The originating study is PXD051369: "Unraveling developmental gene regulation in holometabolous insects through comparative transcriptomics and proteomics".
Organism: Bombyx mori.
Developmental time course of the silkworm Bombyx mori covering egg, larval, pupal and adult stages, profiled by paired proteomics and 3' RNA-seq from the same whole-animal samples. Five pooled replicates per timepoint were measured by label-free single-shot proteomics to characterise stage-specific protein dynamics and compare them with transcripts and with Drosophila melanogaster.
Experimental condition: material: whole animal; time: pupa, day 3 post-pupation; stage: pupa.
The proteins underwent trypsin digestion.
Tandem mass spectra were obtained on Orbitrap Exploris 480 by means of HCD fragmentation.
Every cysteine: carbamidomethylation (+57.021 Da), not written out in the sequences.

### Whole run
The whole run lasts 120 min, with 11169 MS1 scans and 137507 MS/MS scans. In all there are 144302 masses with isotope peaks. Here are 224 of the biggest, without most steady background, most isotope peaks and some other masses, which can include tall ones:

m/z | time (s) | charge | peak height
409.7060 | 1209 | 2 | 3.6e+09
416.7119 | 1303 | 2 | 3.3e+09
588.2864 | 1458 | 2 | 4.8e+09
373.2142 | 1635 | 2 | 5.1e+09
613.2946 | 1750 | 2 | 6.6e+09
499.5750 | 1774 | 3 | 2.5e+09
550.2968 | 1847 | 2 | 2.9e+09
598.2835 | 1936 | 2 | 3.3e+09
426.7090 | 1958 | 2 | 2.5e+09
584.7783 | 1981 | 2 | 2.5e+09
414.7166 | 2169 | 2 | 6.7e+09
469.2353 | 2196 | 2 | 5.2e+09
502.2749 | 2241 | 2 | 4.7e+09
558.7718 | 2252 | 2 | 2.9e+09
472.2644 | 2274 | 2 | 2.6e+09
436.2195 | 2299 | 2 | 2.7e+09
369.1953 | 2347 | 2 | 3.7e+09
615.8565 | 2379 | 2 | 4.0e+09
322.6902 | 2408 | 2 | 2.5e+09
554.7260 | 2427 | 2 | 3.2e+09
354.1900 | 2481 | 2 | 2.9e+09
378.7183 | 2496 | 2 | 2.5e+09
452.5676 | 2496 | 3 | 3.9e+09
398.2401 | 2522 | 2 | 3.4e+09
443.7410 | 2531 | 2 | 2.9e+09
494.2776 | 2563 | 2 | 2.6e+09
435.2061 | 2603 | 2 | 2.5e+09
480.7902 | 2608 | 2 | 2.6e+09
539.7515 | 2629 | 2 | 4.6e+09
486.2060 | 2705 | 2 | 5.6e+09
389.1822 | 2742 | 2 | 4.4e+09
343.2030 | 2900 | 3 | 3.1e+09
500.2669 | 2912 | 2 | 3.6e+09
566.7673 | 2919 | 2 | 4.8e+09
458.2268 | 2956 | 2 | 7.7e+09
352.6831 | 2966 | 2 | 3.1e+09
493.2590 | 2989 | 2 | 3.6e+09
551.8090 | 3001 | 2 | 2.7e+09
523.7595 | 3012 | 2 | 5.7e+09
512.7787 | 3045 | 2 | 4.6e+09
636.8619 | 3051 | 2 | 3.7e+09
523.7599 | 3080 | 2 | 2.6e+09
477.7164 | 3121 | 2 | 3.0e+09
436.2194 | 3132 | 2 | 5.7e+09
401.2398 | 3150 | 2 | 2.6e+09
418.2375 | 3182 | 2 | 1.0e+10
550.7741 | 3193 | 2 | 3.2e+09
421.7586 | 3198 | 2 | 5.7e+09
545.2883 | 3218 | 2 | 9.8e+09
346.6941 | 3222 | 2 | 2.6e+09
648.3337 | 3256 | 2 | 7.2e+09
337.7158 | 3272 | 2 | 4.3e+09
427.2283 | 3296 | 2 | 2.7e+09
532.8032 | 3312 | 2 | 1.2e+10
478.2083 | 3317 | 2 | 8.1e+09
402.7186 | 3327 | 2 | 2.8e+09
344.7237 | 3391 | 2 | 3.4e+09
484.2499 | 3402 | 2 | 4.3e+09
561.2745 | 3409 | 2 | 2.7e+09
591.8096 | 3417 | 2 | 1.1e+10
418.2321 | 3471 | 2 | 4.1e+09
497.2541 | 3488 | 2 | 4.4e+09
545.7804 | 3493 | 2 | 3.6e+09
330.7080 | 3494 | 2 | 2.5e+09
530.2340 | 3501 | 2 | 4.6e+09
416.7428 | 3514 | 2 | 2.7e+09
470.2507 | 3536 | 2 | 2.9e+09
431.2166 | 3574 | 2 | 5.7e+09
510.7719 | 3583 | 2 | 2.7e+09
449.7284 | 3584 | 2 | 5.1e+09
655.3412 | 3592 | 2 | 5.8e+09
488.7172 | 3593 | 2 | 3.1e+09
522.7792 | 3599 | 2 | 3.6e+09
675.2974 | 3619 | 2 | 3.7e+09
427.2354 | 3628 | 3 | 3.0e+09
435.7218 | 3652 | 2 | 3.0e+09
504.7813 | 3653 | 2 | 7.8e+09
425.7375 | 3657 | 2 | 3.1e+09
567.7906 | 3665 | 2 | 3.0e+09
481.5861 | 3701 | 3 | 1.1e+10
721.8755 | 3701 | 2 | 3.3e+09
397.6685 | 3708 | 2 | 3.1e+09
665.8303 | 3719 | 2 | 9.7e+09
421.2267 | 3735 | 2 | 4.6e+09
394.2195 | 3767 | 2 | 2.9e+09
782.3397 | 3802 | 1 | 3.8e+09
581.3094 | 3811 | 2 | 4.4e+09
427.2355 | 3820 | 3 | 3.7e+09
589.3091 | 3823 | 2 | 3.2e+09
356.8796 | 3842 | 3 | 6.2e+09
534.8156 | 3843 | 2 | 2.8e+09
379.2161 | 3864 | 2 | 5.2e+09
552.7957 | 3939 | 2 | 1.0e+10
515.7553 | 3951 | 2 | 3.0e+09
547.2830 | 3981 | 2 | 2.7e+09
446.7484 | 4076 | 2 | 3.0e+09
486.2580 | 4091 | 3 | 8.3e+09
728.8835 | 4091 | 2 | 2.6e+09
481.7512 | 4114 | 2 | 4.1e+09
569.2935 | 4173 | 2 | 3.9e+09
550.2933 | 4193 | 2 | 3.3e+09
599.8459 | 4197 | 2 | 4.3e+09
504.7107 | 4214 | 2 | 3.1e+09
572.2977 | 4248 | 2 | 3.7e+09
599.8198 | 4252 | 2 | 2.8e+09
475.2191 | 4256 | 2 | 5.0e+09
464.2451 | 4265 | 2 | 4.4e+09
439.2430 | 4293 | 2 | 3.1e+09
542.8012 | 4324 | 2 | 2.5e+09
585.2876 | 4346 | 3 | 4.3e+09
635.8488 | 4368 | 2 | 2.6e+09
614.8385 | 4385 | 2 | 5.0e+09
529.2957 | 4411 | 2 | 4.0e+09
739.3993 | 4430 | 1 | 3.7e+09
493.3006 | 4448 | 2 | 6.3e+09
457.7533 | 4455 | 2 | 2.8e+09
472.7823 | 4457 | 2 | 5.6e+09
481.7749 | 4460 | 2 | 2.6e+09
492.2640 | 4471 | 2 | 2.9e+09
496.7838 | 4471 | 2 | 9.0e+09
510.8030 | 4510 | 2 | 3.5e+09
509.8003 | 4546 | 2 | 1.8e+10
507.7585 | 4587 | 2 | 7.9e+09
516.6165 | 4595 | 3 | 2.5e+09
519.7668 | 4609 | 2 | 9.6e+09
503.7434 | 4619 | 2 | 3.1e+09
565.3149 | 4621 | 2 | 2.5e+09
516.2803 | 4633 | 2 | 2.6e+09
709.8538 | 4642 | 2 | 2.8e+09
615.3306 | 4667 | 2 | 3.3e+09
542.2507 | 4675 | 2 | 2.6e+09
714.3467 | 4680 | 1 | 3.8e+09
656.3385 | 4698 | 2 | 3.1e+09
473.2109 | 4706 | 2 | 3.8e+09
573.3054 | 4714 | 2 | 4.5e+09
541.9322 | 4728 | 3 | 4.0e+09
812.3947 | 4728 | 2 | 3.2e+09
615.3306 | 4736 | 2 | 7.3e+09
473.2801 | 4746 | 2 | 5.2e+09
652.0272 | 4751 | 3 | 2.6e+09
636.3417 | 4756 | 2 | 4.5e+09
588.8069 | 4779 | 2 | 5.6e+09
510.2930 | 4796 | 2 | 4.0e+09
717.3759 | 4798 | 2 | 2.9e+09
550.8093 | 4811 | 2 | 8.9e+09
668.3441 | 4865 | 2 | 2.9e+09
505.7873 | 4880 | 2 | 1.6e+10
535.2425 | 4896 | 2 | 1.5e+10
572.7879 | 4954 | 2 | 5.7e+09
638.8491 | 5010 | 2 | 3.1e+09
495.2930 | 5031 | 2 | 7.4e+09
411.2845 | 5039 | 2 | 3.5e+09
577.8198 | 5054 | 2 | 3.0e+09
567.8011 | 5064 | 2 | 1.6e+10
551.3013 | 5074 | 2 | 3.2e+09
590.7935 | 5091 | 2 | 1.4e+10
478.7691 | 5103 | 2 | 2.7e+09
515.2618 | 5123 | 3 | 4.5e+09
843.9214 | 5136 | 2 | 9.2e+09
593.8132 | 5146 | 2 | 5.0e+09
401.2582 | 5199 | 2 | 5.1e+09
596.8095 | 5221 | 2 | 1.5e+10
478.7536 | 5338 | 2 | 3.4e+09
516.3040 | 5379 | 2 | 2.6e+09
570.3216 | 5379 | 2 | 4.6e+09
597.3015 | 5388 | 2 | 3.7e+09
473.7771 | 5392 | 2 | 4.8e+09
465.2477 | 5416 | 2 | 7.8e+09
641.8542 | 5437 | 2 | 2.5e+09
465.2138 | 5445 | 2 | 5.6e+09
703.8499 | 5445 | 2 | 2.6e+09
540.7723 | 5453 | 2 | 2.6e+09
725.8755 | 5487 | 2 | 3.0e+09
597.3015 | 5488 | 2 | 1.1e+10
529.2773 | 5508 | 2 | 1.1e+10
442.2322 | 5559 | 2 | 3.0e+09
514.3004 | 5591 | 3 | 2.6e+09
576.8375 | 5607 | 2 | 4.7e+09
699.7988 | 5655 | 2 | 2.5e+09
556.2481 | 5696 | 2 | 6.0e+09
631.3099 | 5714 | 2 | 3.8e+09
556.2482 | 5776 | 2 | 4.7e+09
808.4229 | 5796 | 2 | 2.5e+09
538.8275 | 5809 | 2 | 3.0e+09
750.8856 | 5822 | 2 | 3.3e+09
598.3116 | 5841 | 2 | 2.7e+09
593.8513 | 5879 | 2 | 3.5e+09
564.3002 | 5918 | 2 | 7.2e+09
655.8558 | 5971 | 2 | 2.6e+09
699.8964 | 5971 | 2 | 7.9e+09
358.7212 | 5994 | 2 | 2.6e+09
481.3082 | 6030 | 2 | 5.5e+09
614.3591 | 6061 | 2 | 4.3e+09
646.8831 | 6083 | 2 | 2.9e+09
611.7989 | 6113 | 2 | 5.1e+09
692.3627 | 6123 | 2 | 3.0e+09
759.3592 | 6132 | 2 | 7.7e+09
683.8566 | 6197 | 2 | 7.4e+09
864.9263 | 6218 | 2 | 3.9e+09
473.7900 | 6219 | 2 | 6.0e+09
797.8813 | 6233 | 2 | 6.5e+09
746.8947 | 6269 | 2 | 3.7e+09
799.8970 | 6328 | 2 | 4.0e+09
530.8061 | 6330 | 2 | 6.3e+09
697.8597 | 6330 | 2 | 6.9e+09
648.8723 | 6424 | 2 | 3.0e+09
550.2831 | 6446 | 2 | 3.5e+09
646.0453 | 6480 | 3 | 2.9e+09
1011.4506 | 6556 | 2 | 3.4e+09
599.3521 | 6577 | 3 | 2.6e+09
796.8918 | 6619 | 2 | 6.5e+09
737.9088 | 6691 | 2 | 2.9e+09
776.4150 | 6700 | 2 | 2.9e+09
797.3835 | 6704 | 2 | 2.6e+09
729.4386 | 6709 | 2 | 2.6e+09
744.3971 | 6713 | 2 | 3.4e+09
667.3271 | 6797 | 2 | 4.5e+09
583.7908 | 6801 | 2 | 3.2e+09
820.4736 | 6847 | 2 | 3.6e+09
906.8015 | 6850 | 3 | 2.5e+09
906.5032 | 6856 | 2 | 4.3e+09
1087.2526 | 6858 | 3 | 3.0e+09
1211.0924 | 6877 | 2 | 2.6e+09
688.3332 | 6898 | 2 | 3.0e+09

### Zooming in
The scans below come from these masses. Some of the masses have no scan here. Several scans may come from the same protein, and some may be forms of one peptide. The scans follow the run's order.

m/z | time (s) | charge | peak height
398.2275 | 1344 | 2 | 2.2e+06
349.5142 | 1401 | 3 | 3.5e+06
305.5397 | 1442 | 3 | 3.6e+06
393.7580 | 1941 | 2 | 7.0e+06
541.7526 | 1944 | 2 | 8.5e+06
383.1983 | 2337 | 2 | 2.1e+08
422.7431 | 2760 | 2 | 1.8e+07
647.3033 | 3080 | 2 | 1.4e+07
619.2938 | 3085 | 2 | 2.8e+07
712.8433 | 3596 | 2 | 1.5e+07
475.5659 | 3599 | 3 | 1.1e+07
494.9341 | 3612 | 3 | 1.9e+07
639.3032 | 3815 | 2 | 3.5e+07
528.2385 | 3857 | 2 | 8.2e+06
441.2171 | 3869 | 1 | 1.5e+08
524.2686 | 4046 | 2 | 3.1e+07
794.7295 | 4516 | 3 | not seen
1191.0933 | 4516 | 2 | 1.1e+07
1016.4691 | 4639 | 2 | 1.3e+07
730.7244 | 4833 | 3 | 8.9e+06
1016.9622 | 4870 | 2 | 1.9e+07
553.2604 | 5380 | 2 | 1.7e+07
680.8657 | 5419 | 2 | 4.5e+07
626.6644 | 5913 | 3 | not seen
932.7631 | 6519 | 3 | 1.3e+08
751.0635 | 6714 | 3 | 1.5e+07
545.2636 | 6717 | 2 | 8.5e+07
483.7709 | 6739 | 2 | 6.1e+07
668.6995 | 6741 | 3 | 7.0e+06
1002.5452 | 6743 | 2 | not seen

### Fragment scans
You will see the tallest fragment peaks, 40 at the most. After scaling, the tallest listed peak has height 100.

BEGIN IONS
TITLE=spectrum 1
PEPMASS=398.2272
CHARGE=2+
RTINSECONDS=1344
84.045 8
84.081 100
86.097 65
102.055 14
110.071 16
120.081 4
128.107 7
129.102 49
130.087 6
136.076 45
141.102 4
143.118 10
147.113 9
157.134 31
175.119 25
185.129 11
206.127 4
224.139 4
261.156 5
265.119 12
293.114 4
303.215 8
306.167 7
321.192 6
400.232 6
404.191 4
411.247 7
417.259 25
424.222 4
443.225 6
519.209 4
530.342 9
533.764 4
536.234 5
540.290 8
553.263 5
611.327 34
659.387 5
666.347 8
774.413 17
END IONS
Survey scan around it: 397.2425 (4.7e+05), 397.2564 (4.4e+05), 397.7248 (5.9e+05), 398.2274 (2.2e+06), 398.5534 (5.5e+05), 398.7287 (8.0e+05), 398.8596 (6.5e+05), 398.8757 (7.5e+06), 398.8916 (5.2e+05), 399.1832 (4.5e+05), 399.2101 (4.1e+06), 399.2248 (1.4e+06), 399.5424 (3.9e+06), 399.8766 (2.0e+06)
Call: ALAEHVR
Reliability: probable
Protein: Glutamate--cysteine ligase (A0A8R1WIJ7)
Fragment matches: 175.119 = y(1) +R, 411.247 = y(3) +HV, 540.290 = y(4) +E, 611.327 = y(5) +A, 306.167 = y(5)(2+), 185.129 = b(2) +AL, 157.134 = a(2), 84.045 = imm. E-18, 86.097 = imm. L/I, 102.055 = imm. E, 110.071 = imm. H
Probably co-isolated: KYEDEINKR/3 at m/z 398.88, with 303.215 = y(2), 417.259 = y(3), 530.342 = y(4), 536.234 = b(4), 659.387 = y(5), 774.413 = y(6)

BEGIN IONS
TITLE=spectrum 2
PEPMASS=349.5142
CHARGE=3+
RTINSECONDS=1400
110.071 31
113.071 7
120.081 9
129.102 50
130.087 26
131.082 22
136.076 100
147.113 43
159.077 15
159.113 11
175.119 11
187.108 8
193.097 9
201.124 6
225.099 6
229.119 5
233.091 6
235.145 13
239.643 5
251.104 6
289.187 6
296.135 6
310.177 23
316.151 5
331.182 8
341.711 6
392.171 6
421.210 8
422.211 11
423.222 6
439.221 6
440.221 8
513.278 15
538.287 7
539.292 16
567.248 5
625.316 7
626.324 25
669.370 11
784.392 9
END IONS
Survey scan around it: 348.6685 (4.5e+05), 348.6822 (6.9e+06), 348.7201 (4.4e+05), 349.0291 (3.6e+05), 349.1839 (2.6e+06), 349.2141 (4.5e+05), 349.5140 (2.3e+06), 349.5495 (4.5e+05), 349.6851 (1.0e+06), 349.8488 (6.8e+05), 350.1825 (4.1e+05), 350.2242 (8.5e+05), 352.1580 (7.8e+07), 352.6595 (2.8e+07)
Call: VYDGVSHAAK
Reliability: confident
Protein: Trimeric intracellular cation channel type B (A0A8R2R4X5)
Fragment matches: 147.113 = y(1) +K, 289.187 = y(3) +AA, 513.278 = y(5) +SH, 669.370 = y(7) +GV, 784.392 = y(8) +D, 129.102 = y(1)-18, 130.087 = y(1)-17, 201.124 = y(2)-17, 235.145 = a(2), 159.113 = int VS-28, 187.108 = int VS, 225.099 = int SH, 296.135 = int SHA, 110.071 = imm. H, 136.076 = imm. Y

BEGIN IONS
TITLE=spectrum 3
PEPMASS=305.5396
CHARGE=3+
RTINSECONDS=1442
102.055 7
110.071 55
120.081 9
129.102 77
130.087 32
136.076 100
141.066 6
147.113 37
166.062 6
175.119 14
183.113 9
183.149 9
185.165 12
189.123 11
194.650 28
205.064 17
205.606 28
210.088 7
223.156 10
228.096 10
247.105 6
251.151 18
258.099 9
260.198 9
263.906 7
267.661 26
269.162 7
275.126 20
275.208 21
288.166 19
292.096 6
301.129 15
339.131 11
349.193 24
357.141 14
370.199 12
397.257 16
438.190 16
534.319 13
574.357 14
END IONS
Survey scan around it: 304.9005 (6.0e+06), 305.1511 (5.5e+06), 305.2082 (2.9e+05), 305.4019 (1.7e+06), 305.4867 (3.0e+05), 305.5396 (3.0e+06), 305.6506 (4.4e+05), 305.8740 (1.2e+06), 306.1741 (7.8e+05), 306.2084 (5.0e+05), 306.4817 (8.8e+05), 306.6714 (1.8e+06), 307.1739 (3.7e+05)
Call: KVIADIKK
Reliability: confident
Protein: Charged multivesicular body protein 2a (A0A8R2AIF4)
Fragment matches: 147.113 = y(1) +K, 275.208 = y(2) +K, 194.650 = y(3)(2+) +I, 574.357 = y(5) +AD, 129.102 = y(1)-18, 130.087 = y(1)-17

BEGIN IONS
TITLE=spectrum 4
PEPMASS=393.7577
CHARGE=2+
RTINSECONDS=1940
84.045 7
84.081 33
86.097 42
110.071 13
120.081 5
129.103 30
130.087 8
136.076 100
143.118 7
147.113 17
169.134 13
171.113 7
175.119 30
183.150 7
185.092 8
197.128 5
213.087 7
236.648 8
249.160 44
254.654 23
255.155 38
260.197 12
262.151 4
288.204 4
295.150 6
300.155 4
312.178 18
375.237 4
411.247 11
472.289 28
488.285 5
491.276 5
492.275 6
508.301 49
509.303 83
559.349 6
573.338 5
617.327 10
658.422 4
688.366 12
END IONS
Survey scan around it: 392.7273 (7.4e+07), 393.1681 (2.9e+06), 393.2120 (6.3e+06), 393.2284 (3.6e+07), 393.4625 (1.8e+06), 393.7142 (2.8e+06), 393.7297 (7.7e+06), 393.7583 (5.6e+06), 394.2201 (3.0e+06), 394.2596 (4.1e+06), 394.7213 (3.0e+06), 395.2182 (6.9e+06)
Call: KVIADIK
Reliability: likely
Other possibilities: VKLADIK (unlikely)
The fragments do not clearly separate these candidates.
Protein: Charged multivesicular body protein 2a (A0A8R2AIF4), if the peptide is right
Fragment matches (best match): 147.113 = y(1) +K, 260.197 = y(2) +I, 559.349 = y(5) +IAD, 658.422 = y(6) +V, 129.103 = y(1)-18, 130.087 = y(1)-17, 509.303 = b(5)-18, 255.155 = b(5)-18(2+), 300.155 = int IAD, 84.081 = imm. K-17, 86.097 = imm. L/I

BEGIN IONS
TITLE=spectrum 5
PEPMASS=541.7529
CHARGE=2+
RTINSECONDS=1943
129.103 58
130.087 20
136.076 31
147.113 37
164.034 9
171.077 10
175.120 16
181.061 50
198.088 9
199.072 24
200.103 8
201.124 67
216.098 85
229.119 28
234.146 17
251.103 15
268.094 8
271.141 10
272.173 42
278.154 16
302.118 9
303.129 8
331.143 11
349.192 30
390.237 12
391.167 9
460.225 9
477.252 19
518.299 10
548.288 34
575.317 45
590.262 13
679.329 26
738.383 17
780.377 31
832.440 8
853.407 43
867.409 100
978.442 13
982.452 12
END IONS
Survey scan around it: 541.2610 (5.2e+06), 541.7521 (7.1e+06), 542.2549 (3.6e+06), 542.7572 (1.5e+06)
Call: SQSTMAQAMK
Reliability: confident
Protein: Charged multivesicular body protein 2a (A0A8R2AIF4)
Fragment matches: 147.113 = y(1) +K, 278.154 = y(2) +M, 349.192 = y(3) +A, 477.252 = y(4) +Q, 548.288 = y(5) +A, 679.329 = y(6) +M, 780.377 = y(7) +T, 867.409 = y(8) +S, 216.098 = b(2) +SQ, 303.129 = b(3) +S, 129.103 = y(1)-18, 130.087 = y(1)-17, 460.225 = y(4)-17, 978.442 = y(9)-17, 198.088 = b(2)-18, 199.072 = b(2)-17, 200.103 = int AQ, 271.141 = int AQA, 331.143 = int MAQ, 391.167 = int STMA

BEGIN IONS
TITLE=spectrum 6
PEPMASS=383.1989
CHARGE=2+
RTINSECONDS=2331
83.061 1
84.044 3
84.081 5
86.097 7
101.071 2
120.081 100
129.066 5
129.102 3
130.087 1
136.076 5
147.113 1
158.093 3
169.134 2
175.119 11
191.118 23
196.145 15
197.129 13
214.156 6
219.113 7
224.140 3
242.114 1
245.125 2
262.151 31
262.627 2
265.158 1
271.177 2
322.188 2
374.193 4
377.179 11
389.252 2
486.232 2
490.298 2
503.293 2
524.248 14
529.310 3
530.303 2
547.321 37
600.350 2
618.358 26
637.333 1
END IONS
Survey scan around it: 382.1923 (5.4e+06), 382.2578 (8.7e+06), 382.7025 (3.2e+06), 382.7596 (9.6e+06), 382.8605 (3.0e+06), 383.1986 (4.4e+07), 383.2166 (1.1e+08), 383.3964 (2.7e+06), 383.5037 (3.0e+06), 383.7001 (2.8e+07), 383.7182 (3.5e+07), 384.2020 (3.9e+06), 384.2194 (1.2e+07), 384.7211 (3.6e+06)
Call: no reliable match

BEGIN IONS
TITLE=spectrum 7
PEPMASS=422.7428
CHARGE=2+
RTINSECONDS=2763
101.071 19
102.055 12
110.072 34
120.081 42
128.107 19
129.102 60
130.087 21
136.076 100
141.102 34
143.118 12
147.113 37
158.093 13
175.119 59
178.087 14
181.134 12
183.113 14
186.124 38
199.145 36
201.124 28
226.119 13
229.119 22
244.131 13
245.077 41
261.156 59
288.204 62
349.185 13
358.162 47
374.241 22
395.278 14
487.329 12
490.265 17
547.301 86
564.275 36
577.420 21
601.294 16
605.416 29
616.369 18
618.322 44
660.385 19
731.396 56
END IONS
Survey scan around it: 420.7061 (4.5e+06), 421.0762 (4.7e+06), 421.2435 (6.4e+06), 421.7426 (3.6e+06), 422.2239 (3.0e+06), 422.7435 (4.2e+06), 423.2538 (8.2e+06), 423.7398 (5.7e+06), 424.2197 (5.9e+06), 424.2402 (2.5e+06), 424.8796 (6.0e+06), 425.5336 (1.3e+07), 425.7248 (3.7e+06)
Call: IDELINK
Reliability: confident
Protein: Serpin domain-containing protein (100272177, A0A8R2LZA9)
Fragment matches: 147.113 = y(1) +K, 261.156 = y(2) +N, 374.241 = y(3) +I, 487.329 = y(4) +L, 616.369 = y(5) +E, 731.396 = y(6) +D, 229.119 = b(2) +ID, 358.162 = b(3) +E, 129.102 = y(1)-18, 130.087 = y(1)-17, 244.131 = y(2)-17, 201.124 = a(2), 102.055 = imm. E

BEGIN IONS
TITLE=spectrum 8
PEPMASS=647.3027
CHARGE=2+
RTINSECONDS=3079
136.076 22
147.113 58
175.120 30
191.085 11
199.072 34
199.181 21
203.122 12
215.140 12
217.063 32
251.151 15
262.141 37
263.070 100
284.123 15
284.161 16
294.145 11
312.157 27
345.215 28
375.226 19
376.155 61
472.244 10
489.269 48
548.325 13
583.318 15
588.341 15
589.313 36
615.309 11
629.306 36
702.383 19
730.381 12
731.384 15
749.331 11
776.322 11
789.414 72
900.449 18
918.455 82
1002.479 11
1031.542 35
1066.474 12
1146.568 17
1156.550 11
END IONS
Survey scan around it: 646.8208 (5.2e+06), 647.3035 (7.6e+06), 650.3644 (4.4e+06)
Call: M[Oxidation]DLESNVNLDK
Reliability: confident
Protein: Serpin domain-containing protein (100272177, A0A8R2LZA9)
Fragment matches: 147.113 = y(1) +K, 262.141 = y(2) +D, 375.226 = y(3) +L, 489.269 = y(4) +N, 588.341 = y(5) +V, 702.383 = y(6) +N, 789.414 = y(7) +S, 918.455 = y(8) +E, 1031.542 = y(9) +L, 1146.568 = y(10) +D, 263.070 = b(2) +M[Oxidation]D, 376.155 = b(3) +L, 472.244 = y(4)-17, 900.449 = y(8)-18, 199.072 = b(2)-64, 312.157 = b(3)-64, 615.309 = parent-64(2+)

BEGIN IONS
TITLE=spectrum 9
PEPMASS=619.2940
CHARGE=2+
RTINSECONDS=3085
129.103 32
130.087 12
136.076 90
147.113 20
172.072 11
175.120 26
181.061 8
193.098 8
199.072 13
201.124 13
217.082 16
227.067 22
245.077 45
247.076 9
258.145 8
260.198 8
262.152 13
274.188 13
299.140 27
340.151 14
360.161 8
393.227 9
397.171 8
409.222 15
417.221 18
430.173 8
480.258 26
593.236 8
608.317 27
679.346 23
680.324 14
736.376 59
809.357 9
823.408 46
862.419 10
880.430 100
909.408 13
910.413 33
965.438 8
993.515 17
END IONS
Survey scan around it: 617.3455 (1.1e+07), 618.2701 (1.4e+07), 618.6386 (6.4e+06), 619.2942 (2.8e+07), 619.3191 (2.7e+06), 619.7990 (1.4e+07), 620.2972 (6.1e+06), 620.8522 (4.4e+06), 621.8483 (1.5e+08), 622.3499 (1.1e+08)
Call: EDLGSGAQAFSR
Reliability: confident
Protein: Trimeric intracellular cation channel type B (A0A8R2R4X5)
Fragment matches: 175.120 = y(1) +R, 262.152 = y(2) +S, 409.222 = y(3) +F, 480.258 = y(4) +A, 608.317 = y(5) +Q, 736.376 = y(7) +GA, 823.408 = y(8) +S, 880.430 = y(9) +G, 993.515 = y(10) +L, 245.077 = b(2) +ED, 862.419 = y(9)-18, 227.067 = b(2)-18, 340.151 = b(3)-18, 397.171 = b(4)-18, 217.082 = a(2), 258.145 = int LGS

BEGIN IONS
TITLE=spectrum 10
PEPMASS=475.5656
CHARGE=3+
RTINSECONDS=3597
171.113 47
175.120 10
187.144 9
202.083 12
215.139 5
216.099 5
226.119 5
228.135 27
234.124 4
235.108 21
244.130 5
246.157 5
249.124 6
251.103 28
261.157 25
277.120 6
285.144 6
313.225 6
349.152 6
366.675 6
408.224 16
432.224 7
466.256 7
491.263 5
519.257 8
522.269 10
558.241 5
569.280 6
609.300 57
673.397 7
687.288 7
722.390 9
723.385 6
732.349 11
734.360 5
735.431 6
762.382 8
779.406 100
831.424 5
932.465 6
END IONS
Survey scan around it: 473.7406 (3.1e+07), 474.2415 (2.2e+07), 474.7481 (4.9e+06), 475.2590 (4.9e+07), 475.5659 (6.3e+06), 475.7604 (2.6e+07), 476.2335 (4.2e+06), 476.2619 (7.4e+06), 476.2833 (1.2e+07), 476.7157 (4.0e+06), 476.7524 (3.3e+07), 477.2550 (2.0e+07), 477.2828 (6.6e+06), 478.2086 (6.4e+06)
Call: DYLTTVYHGEAR
Reliability: confident
Protein: Serpin domain-containing protein (100272177, A0A8R2LZA9)
Fragment matches: 175.120 = y(1) +R, 246.157 = y(2) +A, 432.224 = y(4) +GE, 569.280 = y(5) +H, 285.144 = y(5)(2+), 732.349 = y(6) +Y, 366.675 = y(6)(2+), 831.424 = y(7) +V, 932.465 = y(8) +T, 251.103 = a(2)
Probably co-isolated: GIGLSNFNK/2 at m/z 475.26, with 171.113 = b(2), 228.135 = b(3), 261.157 = y(2), 408.224 = y(3), 522.269 = y(4), 609.300 = y(5), 722.390 = y(6), 779.406 = y(7)

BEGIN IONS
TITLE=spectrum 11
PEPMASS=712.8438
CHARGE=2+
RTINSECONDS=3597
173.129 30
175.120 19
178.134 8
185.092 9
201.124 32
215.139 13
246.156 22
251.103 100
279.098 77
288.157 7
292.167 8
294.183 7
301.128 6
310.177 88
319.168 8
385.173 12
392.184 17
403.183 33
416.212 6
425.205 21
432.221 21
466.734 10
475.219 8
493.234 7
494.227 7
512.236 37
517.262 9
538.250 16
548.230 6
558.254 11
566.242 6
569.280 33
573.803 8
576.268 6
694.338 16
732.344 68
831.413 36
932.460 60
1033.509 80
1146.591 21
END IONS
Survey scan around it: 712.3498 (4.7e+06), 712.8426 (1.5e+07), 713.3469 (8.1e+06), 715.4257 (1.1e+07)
Same neutral mass as scan 10, at another charge and at about the same time. Recurring here: that scan's y(1), y(2), y(4), y(5), y(6), y(7) and y(8).
Call: DYLTTVYHGEAR
Reliability: confident
Protein: Serpin domain-containing protein (100272177, A0A8R2LZA9)
Fragment matches: 175.120 = y(1) +R, 246.156 = y(2) +A, 432.221 = y(4) +GE, 569.280 = y(5) +H, 732.344 = y(6) +Y, 831.413 = y(7) +V, 416.212 = y(7)(2+), 932.460 = y(8) +T, 466.734 = y(8)(2+), 1033.509 = y(9) +T, 517.262 = y(9)(2+), 1146.591 = y(10) +L, 573.803 = y(10)(2+), 279.098 = b(2) +DY, 392.184 = b(3) +L, 493.234 = b(4) +T, 475.219 = b(4)-18, 576.268 = b(5)-18, 251.103 = a(2), 173.129 = int TV-28, 201.124 = int TV, 215.139 = int LT, 301.128 = int YH

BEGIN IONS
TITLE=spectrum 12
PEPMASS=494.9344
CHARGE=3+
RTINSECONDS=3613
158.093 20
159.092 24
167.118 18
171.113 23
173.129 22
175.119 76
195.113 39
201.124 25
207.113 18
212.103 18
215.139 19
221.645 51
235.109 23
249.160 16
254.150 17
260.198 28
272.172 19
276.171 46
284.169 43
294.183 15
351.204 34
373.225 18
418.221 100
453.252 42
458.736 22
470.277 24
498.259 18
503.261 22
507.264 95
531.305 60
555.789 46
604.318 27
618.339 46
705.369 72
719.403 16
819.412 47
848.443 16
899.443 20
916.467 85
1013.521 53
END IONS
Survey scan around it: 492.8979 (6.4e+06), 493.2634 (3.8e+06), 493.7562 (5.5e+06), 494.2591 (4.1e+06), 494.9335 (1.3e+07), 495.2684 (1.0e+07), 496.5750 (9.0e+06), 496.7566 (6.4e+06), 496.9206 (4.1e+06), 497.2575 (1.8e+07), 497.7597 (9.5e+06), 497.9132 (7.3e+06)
Call: FKPPPPNSSIGWR
Reliability: confident
Protein: Glutamate--cysteine ligase (A0A8R1WIJ7)
Fragment matches: 175.119 = y(1) +R, 418.221 = y(3) +GW, 531.305 = y(4) +I, 618.339 = y(5) +S, 705.369 = y(6) +S, 819.412 = y(7) +N, 916.467 = y(8) +P, 458.736 = y(8)(2+), 1013.521 = y(9) +P, 507.264 = y(9)(2+), 555.789 = y(10)(2+) +P, 604.318 = y(11)(2+) +P, 276.171 = b(2) +FK, 373.225 = b(3) +P, 470.277 = b(4) +P, 284.169 = b(5)(2+) +P, 158.093 = y(1)-17, 899.443 = y(8)-17, 498.259 = y(9)-18(2+), 453.252 = b(4)-17, 167.118 = int PP-28, 171.113 = int IG, 173.129 = int SI-28, 195.113 = int PP, 201.124 = int SI, 212.103 = int PN, 503.261 = int PPPPN, 159.092 = imm. W

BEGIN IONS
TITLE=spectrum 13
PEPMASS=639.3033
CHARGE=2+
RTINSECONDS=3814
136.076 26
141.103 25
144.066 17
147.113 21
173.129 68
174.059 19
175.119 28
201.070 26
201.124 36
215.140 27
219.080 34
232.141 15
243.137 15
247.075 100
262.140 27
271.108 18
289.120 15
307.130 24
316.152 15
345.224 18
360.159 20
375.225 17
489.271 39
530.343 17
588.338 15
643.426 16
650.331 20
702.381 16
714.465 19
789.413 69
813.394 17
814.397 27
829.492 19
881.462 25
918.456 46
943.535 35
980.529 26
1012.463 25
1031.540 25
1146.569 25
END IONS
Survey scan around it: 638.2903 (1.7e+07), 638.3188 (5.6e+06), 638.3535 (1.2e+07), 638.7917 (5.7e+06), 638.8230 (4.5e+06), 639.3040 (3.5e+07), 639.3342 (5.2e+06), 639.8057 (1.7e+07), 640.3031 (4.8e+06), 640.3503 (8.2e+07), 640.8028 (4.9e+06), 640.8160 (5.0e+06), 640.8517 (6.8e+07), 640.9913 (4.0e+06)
Relative to scan 8, this peptide measures about 16.00 Da lighter. The peaks in common include scan 8's y(3), y(4), y(5), y(6), y(7), y(8), y(9) and y(10). Shifted by that mass: that scan's b(2) to 247.075, b(3) to 360.159.
Call: MDLESNVNLDK
Reliability: probable
Protein: Serpin domain-containing protein (100272177, A0A8R2LZA9)
Fragment matches: 147.113 = y(1) +K, 262.140 = y(2) +D, 375.225 = y(3) +L, 489.271 = y(4) +N, 588.338 = y(5) +V, 702.381 = y(6) +N, 789.413 = y(7) +S, 918.456 = y(8) +E, 1031.540 = y(9) +L, 1146.569 = y(10) +D, 247.075 = b(2) +MD, 360.159 = b(3) +L, 219.080 = a(2), 215.140 = int LE-28, 243.137 = int LE

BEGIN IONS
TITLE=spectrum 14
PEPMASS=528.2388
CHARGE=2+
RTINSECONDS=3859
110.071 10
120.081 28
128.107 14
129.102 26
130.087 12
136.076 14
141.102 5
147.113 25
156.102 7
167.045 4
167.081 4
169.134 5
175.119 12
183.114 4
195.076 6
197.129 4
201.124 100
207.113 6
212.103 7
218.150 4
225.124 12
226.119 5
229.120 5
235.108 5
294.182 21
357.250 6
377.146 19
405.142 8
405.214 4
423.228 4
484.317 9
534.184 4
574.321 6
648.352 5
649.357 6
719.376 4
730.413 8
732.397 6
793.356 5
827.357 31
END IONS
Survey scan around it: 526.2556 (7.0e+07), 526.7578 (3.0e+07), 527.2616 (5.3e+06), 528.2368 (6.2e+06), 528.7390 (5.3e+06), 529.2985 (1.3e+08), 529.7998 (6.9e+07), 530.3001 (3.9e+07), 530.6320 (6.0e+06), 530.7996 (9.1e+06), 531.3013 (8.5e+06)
Call: unidentified

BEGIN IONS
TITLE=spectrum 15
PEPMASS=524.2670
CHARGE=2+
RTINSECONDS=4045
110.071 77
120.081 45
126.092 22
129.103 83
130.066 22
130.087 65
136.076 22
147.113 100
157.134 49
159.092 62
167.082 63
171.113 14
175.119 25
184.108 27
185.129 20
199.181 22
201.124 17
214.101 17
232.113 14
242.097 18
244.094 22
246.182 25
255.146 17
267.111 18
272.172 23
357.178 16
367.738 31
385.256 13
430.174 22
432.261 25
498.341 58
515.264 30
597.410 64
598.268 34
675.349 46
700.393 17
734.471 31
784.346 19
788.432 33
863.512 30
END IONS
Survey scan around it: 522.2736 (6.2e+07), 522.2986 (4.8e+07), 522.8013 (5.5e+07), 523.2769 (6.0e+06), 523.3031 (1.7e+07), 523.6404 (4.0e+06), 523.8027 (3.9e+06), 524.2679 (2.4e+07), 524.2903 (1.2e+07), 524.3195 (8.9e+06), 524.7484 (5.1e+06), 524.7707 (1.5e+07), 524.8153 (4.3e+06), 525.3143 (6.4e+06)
Call: QMINEWVK
Reliability: confident
Protein: Serpin domain-containing protein (100272177, A0A8R2LZA9)
Fragment matches: 147.113 = y(1) +K, 246.182 = y(2) +V, 432.261 = y(3) +W, 675.349 = y(5) +NE, 788.432 = y(6) +I, 129.103 = y(1)-18, 130.087 = y(1)-17, 242.097 = b(2)-18, 598.268 = b(5)-18, 784.346 = b(6)-18, 232.113 = a(2), 515.264 = parent-18(2+), 357.178 = int INE, 430.174 = int NEW, 159.092 = imm. W

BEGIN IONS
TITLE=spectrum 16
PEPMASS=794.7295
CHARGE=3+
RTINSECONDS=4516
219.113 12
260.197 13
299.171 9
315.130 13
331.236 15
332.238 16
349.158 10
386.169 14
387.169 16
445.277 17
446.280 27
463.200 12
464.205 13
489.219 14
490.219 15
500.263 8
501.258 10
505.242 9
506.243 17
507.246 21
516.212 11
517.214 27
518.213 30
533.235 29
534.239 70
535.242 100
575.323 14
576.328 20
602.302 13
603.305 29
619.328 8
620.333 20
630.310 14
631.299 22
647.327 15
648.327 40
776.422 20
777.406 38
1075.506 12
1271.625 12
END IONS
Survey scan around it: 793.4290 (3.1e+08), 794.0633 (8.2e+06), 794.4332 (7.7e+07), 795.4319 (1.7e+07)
Call: LTSPAGGAKDAELPFRDDASHAR
Reliability: possible
Fragment matches: 386.169 = y(7)(2+), 1075.506 = y(21)-18(2+)

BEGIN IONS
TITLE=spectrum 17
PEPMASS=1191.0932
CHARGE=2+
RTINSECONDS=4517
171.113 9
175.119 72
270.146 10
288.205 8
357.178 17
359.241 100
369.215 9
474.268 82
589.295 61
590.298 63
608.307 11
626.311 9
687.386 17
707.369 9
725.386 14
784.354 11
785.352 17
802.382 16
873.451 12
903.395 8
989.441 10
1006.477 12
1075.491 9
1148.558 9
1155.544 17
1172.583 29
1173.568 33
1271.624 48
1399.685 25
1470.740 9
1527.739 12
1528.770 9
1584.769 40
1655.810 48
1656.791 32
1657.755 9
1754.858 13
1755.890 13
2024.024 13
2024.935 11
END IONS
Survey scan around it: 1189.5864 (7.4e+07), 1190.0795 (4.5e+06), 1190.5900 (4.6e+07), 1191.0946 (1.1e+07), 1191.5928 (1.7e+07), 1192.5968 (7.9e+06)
Call: TPASPTAVAGGAGAPVSDADAELQAR with an M+1 precursor
Reliability: confident
Protein: Charged multivesicular body protein 2a (A0A8R2AIF4)
Fragment matches: 175.119 = y(1) +R, 687.386 = y(6), 873.451 = y(8) +AD, 1075.491 = y(10) +SD, 1271.624 = y(12) +PV, 1399.685 = y(14) +GA, 1470.740 = y(15) +A, 1527.739 = y(16) +G, 1584.769 = y(17) +G, 1655.810 = y(18) +A, 1754.858 = y(19) +V, 2024.024 = y(22) +PTA, 270.146 = b(3) +TPA, 357.178 = b(4) +S, 626.311 = b(7) +PTA, 725.386 = b(8) +V, 608.307 = b(7)-18, 707.369 = b(8)-18, 171.113 = a(2), 369.215 = int PTAV

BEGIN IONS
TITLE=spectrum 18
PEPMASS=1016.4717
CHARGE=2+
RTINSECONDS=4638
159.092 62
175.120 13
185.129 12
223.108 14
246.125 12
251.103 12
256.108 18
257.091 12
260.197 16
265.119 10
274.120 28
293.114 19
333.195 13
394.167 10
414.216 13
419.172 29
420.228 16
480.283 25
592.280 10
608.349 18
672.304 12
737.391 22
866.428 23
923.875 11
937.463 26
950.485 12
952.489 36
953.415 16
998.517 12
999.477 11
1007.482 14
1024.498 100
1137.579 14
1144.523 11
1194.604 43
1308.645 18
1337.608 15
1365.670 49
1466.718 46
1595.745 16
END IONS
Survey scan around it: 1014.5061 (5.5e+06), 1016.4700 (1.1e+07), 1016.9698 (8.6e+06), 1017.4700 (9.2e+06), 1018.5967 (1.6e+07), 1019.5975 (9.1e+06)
Call: WSYETGNGISAEEQGYIK
Reliability: confident
Protein: Cuticle protein (bmwcp9, Q9BPR1)
Fragment matches: 260.197 = y(2) +IK, 480.283 = y(4) +GY, 737.391 = y(6) +EQ, 866.428 = y(7) +E, 937.463 = y(8) +A, 1024.498 = y(9) +S, 1137.579 = y(10) +I, 1194.604 = y(11) +G, 1308.645 = y(12) +N, 1365.670 = y(13) +G, 1466.718 = y(14) +T, 274.120 = b(2) +WS, 256.108 = b(2)-18, 419.172 = b(3)-18, 246.125 = a(2), 223.108 = int SY-28, 251.103 = int SY, 265.119 = int YE-28, 293.114 = int YE, 159.092 = imm. W

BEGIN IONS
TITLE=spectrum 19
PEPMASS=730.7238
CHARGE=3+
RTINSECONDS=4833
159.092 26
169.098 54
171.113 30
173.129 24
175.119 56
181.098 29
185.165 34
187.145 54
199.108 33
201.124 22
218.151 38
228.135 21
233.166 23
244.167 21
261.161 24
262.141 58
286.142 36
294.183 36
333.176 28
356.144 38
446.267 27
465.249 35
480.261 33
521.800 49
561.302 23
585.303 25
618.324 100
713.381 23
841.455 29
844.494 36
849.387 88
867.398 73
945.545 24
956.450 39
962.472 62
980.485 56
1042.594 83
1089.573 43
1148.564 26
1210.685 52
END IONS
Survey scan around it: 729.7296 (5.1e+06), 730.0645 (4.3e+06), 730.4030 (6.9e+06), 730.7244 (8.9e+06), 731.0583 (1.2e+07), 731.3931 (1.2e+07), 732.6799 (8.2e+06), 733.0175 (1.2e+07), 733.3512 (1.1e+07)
Call: TAHGIQDGSIPAPTLLGGGNVSK
Reliability: probable
Protein: Glutamate--cysteine ligase (A0A8R1WIJ7)
Fragment matches: 561.302 = y(6), 618.324 = y(7) +G, 844.494 = y(9) +LL, 945.545 = y(10) +T, 1042.594 = y(11) +P, 521.800 = y(11)(2+), 1210.685 = y(13) +PA, 480.261 = b(5), 867.398 = b(9), 980.485 = b(10) +I, 1148.564 = b(12) +PA, 849.387 = b(9)-18, 962.472 = b(10)-18, 169.098 = int PA, 171.113 = int GI, 173.129 = int SI-28, 181.098 = int PT-18, 199.108 = int PT, 201.124 = int SI, 228.135 = int LGG

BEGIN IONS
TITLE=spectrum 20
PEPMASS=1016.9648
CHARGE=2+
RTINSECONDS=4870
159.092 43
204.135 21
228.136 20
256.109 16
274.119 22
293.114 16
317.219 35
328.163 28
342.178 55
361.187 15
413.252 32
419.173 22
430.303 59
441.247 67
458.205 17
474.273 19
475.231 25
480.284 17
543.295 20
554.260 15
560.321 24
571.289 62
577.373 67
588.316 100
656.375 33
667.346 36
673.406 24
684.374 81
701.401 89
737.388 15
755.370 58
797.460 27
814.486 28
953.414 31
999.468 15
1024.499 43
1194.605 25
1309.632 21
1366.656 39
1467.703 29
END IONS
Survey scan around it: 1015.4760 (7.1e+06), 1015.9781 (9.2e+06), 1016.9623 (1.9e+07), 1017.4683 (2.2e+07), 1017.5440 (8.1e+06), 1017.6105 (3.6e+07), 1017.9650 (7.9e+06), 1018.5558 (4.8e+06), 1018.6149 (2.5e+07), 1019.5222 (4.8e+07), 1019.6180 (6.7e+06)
Relative to scan 18, the neutral mass is about 0.99 Da heavier. Recurring here: scan 18's b(2), y(4), y(6), y(9) and y(11). Moved by the same mass: scan 18's y(12) to 1309.632, y(13) to 1366.656, y(14) to 1467.703.
Call: WSYETGN[Deamidated]GISAEEQGYIK
Reliability: probable
Protein: Cuticle protein (bmwcp9, Q9BPR1)
Fragment matches: 480.284 = y(4), 737.388 = y(6) +EQ, 1024.499 = y(9) +SAE, 1194.605 = y(11) +GI, 1309.632 = y(12) +N[Deamidated], 1366.656 = y(13) +G, 1467.703 = y(14) +T, 274.119 = b(2) +WS, 256.109 = b(2)-18, 419.173 = b(3)-18, 159.092 = imm. W

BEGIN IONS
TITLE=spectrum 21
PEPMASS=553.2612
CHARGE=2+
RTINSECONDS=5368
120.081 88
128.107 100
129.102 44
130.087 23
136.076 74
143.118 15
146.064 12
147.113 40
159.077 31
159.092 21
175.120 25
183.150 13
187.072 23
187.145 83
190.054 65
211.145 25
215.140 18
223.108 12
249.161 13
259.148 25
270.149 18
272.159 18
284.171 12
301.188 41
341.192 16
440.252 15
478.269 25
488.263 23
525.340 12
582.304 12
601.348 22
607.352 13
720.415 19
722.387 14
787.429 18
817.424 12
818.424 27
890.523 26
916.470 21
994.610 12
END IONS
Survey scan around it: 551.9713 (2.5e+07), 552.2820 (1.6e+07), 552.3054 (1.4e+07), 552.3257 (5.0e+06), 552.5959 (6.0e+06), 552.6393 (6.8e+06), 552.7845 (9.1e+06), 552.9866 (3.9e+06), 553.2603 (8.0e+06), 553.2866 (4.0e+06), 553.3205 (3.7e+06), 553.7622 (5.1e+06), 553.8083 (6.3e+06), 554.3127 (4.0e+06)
Call: [Acetyl]-M[Oxidation]EWLFGHK
Reliability: confident
Protein: Charged multivesicular body protein 2a (A0A8R2AIF4)
Fragment matches: 147.113 = y(1) +K, 284.171 = y(2) +H, 341.192 = y(3) +G, 488.263 = y(4) +F, 601.348 = y(5) +L, 787.429 = y(6) +W, 916.470 = y(7) +E, 190.054 = b(1) +[Acetyl]-M[Oxidation], 129.102 = y(1)-18, 130.087 = y(1)-17, 120.081 = imm. F, 159.092 = imm. W

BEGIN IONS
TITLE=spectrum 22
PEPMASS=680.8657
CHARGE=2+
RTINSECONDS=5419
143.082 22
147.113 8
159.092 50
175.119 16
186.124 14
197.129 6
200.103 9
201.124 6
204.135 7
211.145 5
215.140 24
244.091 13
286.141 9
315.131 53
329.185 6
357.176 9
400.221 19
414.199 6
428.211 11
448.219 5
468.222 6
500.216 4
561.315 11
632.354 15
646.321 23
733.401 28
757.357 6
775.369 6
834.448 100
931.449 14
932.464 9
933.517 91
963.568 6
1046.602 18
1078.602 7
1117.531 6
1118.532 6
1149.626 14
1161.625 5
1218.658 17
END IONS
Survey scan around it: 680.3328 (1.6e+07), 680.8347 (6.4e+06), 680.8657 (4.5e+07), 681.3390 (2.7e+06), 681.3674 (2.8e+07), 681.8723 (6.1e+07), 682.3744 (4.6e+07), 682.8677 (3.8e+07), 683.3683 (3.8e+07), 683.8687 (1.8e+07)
Call: AAGDIVTTASWLR
Reliability: confident
Protein: Glutamate--cysteine ligase (A0A8R1WIJ7)
Fragment matches: 175.119 = y(1) +R, 561.315 = y(4) +SWL, 632.354 = y(5) +A, 733.401 = y(6) +T, 834.448 = y(7) +T, 933.517 = y(8) +V, 1046.602 = y(9) +I, 1161.625 = y(10) +D, 1218.658 = y(11) +G, 143.082 = b(2) +AA, 200.103 = b(3) +G, 315.131 = b(4) +D, 428.211 = b(5) +I, 400.221 = a(5), 201.124 = int VT, 286.141 = int GDI, 357.176 = int AGDI, 159.092 = imm. W
Probably co-isolated: EIWGVEPTWDK/2 at m/z 680.33, with 147.113 = y(1), 448.219 = y(3), 646.321 = y(5), 775.369 = y(6), 931.449 = y(8), 1117.531 = y(9)

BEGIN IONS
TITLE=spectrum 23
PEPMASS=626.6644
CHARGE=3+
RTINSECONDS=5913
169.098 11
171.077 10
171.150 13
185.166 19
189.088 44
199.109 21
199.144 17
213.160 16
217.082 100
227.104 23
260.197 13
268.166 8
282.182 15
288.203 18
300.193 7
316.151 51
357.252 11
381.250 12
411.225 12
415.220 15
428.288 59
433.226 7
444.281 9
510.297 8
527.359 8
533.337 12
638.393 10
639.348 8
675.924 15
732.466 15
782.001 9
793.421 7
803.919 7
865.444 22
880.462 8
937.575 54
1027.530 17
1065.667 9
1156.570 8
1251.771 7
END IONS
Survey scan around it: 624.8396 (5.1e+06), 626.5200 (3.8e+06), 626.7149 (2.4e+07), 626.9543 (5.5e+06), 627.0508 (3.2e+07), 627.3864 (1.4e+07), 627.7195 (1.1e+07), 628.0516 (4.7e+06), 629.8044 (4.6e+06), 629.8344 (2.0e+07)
Call: unknown
Part of the spectrum fits: SEVVIVSVKPDVVVPALK/3 at m/z 626.72, with 217.082 = b(2), 260.197 = y(2), 316.151 = b(3), 415.220 = b(4), 428.288 = y(4), 527.359 = y(5), 937.575 = y(9), 1065.667 = y(10), 1251.771 = y(12)

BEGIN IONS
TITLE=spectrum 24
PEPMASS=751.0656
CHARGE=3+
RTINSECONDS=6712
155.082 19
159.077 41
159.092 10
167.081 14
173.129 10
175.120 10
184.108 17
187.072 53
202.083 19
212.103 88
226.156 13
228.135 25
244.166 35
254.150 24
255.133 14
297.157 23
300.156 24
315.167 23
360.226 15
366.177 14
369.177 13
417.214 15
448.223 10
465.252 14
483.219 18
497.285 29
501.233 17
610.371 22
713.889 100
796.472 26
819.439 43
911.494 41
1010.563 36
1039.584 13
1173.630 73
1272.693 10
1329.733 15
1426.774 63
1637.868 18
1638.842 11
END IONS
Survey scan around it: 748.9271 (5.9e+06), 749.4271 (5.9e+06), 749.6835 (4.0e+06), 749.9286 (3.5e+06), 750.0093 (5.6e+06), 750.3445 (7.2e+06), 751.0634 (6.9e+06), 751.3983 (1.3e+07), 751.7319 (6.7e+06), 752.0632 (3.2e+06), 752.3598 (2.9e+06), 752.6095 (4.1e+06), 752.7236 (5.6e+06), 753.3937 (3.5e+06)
Call: DALNSLPNPGVYVDSVLHNVK
Reliability: confident
Protein: Serpin domain-containing protein (100272177, A0A8R2LZA9)
Fragment matches: 360.226 = y(3) +NVK, 497.285 = y(4) +H, 610.371 = y(5) +L, 796.472 = y(7) +SV, 911.494 = y(8) +D, 1010.563 = y(9) +V, 1173.630 = y(10) +Y, 1272.693 = y(11) +V, 1329.733 = y(12) +G, 1426.774 = y(13) +P, 713.889 = y(13)(2+), 1637.868 = y(15) +PN, 819.439 = y(15)(2+), 187.072 = b(2) +DA, 300.156 = b(3) +L, 501.233 = b(5) +NS, 483.219 = b(5)-18, 159.077 = a(2), 155.082 = int PG, 184.108 = int PN-28, 202.083 = int NS, 212.103 = int PN, 228.135 = int LN, 254.150 = int PGV, 297.157 = int LNS-18, 315.167 = int LNS, 366.177 = int PNPG, 417.214 = int PGVY

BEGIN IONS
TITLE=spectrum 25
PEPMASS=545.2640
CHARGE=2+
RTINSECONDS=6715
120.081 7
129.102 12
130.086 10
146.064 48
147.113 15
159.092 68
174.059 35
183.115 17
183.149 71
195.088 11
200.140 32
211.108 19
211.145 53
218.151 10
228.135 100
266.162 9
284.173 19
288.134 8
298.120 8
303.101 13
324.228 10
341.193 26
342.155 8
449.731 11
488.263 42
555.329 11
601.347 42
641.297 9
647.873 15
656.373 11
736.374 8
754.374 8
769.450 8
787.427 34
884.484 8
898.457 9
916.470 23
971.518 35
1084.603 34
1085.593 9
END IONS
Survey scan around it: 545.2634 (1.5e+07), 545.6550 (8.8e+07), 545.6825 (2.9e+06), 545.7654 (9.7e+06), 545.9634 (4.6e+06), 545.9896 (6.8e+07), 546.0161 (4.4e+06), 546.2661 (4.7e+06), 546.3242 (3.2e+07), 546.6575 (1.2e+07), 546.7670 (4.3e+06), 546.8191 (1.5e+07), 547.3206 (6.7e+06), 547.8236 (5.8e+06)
Compared with scan 21, the neutral mass is about 15.99 Da lighter. Recurring here: scan 21's y(1), y(2), y(3), y(4), y(5), y(6) and y(7). Shifted by that mass: that scan's b(1) to 174.059.
Call: [Acetyl]-MEWLFGHK
Reliability: confident
Protein: Charged multivesicular body protein 2a (A0A8R2AIF4)
Fragment matches: 147.113 = y(1) +K, 284.173 = y(2) +H, 341.193 = y(3) +G, 488.263 = y(4) +F, 601.347 = y(5) +L, 787.427 = y(6) +W, 916.470 = y(7) +E, 174.059 = b(1) +[Acetyl]-M, 303.101 = b(2) +E, 129.102 = y(1)-18, 130.086 = y(1)-17, 266.162 = y(2)-18, 898.457 = y(7)-18, 449.731 = y(7)-18(2+), 146.064 = a(1), 195.088 = int GH, 342.155 = int FGH, 120.081 = imm. F, 159.092 = imm. W
Probably co-isolated: INIPLLSDLTHSIAK/3 at m/z 545.65, with 218.151 = y(2), 228.135 = b(2), 555.329 = y(5), 656.373 = y(6), 884.484 = y(8), 971.518 = y(9), 1084.603 = y(10)

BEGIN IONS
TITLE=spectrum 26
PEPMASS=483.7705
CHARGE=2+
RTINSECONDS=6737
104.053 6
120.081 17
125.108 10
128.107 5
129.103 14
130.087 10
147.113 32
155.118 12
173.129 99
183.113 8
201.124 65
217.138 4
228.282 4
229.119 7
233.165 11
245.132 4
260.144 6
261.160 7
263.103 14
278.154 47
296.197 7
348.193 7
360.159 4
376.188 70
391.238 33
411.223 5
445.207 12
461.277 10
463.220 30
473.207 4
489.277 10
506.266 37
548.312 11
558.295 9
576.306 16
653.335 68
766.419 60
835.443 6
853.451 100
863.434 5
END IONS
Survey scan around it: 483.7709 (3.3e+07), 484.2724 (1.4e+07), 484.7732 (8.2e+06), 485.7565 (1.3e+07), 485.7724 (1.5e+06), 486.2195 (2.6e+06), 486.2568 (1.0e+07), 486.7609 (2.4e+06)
Call: LSLFDLMK
Reliability: confident
Protein: Serpin domain-containing protein (100272177, A0A8R2LZA9)
Fragment matches: 147.113 = y(1) +K, 278.154 = y(2) +M, 391.238 = y(3) +L, 506.266 = y(4) +D, 653.335 = y(5) +F, 766.419 = y(6) +L, 853.451 = y(7) +S, 201.124 = b(2) +LS, 461.277 = b(4) +LF, 576.306 = b(5) +D, 129.103 = y(1)-18, 130.087 = y(1)-17, 260.144 = y(2)-18, 835.443 = y(7)-18, 183.113 = b(2)-18, 296.197 = b(3)-18, 558.295 = b(5)-18, 173.129 = a(2), 548.312 = a(5), 217.138 = int LM-28, 229.119 = int DL, 233.165 = int LF-28, 245.132 = int LM, 261.160 = int LF, 263.103 = int FD, 348.193 = int SLF, 360.159 = int DLM, 376.188 = int LFD, 463.220 = int SLFD, 104.053 = imm. M, 120.081 = imm. F

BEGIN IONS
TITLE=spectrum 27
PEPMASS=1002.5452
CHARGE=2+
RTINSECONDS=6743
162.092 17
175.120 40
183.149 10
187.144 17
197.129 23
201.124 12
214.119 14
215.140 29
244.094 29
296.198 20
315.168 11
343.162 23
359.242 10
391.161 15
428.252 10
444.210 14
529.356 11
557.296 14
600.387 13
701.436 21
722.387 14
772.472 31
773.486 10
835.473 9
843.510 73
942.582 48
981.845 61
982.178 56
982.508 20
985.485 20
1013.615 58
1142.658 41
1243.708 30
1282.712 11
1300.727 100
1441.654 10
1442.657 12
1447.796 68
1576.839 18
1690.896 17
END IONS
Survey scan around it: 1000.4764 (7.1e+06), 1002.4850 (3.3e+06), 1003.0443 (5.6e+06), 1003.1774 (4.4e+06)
Call: ITVNEFGTEAVAATAGILAR
Reliability: confident
Protein: Serpin domain-containing protein (100272177, A0A8R2LZA9)
Fragment matches: 175.120 = y(1) +R, 359.242 = y(3) +LA, 600.387 = y(6) +AGI, 701.436 = y(7) +T, 772.472 = y(8) +A, 843.510 = y(9) +A, 942.582 = y(10) +V, 1013.615 = y(11) +A, 1142.658 = y(12) +E, 1243.708 = y(13) +T, 1300.727 = y(14) +G, 1447.796 = y(15) +F, 1576.839 = y(16) +E, 1690.896 = y(17) +N, 215.140 = b(2) +IT, 428.252 = b(4) +VN, 557.296 = b(5) +E, 1282.712 = y(14)-18, 197.129 = b(2)-18, 296.198 = b(3)-18, 187.144 = a(2), 201.124 = int TV, 214.119 = int VN, 244.094 = int NE, 315.168 = int TVN, 343.162 = int VNE, 391.161 = int NEF, 444.210 = int TVNE

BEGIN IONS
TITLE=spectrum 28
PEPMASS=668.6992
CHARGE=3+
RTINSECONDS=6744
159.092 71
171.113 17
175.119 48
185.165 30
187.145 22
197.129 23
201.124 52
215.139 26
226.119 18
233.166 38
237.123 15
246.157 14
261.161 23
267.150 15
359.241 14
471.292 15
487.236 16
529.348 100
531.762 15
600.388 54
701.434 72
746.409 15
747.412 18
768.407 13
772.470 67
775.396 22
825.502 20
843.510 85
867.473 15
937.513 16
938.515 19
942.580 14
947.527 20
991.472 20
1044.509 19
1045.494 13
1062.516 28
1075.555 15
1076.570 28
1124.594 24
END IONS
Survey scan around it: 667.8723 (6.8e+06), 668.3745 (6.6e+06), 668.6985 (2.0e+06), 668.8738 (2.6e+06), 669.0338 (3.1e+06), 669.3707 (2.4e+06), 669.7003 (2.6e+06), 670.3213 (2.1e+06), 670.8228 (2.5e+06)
The same neutral mass as scan 27, in a different charge state and at about the same time. Recurring here: scan 27's b(2), y(1), y(3), y(6), y(7), y(8), y(9) and y(10).
Call: ITVNEFGTEAVAATAGILAR
Reliability: confident
Protein: Serpin domain-containing protein (100272177, A0A8R2LZA9)
Fragment matches: 175.119 = y(1) +R, 246.157 = y(2) +A, 359.241 = y(3) +L, 529.348 = y(5) +GI, 600.388 = y(6) +A, 701.434 = y(7) +T, 772.470 = y(8) +A, 843.510 = y(9) +A, 942.580 = y(10) +V, 215.139 = b(2) +IT, 991.472 = b(9), 1062.516 = b(10) +A, 825.502 = y(9)-18, 197.129 = b(2)-18, 1044.509 = b(10)-18, 1045.494 = b(10)-17, 187.145 = a(2), 171.113 = int AV, 201.124 = int TV

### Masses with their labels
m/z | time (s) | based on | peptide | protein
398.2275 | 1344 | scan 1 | ALAEHVR | Glutamate--cysteine ligase (A0A8R1WIJ7)
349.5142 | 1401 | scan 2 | VYDGVSHAAK | Trimeric intracellular cation channel type B (A0A8R2R4X5)
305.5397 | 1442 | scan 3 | KVIADIKK | Charged multivesicular body protein 2a (A0A8R2AIF4)
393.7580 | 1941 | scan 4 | KVIADIK (uncertain) | Charged multivesicular body protein 2a (A0A8R2AIF4), if the peptide is right
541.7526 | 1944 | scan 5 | SQSTMAQAMK | Charged multivesicular body protein 2a (A0A8R2AIF4)
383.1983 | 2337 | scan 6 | unknown | -
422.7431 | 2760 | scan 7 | IDELINK | Serpin domain-containing protein (A0A8R2LZA9)
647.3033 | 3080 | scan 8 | M[Oxidation]DLESNVNLDK | Serpin domain-containing protein (A0A8R2LZA9)
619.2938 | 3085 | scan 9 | EDLGSGAQAFSR | Trimeric intracellular cation channel type B (A0A8R2R4X5)
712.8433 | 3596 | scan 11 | DYLTTVYHGEAR | Serpin domain-containing protein (A0A8R2LZA9)
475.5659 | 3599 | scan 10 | DYLTTVYHGEAR | Serpin domain-containing protein (A0A8R2LZA9)
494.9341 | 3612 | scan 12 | FKPPPPNSSIGWR | Glutamate--cysteine ligase (A0A8R1WIJ7)
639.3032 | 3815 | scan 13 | MDLESNVNLDK | Serpin domain-containing protein (A0A8R2LZA9)
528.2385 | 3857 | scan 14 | unknown | -
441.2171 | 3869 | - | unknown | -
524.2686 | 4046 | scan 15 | QMINEWVK | Serpin domain-containing protein (A0A8R2LZA9)
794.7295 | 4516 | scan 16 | LTSPAGGAKDAELPFRDDASHAR (uncertain) | -
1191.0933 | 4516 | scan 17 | TPASPTAVAGGAGAPVSDADAELQAR with an M+1 precursor | Charged multivesicular body protein 2a (A0A8R2AIF4)
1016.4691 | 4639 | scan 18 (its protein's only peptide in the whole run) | WSYETGNGISAEEQGYIK | bmwcp9 (rests on one peptide)
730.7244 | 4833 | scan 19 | TAHGIQDGSIPAPTLLGGGNVSK | Glutamate--cysteine ligase (A0A8R1WIJ7)
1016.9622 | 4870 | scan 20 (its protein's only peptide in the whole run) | WSYETGN[Deamidated]GISAEEQGYIK | bmwcp9 (rests on one peptide)
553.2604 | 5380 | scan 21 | [Acetyl]-M[Oxidation]EWLFGHK | Charged multivesicular body protein 2a (A0A8R2AIF4)
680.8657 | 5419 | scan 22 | AAGDIVTTASWLR | Glutamate--cysteine ligase (A0A8R1WIJ7)
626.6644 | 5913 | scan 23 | unknown | -
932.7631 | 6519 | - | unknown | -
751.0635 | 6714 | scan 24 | DALNSLPNPGVYVDSVLHNVK | Serpin domain-containing protein (A0A8R2LZA9)
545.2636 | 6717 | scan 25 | [Acetyl]-MEWLFGHK | Charged multivesicular body protein 2a (A0A8R2AIF4)
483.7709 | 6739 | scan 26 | LSLFDLMK | Serpin domain-containing protein (A0A8R2LZA9)
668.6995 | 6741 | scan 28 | ITVNEFGTEAVAATAGILAR | Serpin domain-containing protein (A0A8R2LZA9)
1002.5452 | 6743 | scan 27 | ITVNEFGTEAVAATAGILAR | Serpin domain-containing protein (A0A8R2LZA9)

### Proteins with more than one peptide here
- Scans 1, 12, 19 and 22: 4 peptides of Glutamate--cysteine ligase (A0A8R1WIJ7). These scans cover residues 53-59, 444-456, 591-603 and 629-651 of its 669 residues.
- Scans 2 and 9: 2 peptides of Trimeric intracellular cation channel type B (A0A8R2R4X5). These scans cover residues 36-47 and 129-138 of its 275 residues.
- Scans 3, 5, 17, 21 and 25: 4 peptides of Charged multivesicular body protein 2a (A0A8R2AIF4). These scans cover residues 2-9, 43-50, 96-105 and 196-221 of its 228 residues. Scan 4 may belong here too.
- Scans 7, 8, 10, 11, 13, 15, 24, 26, 27 and 28: 7 peptides of Serpin domain-containing protein (100272177, A0A8R2LZA9). These scans cover residues 158-169, 181-188, 288-295, 302-308, 321-331 and 380-420 of its 454 residues.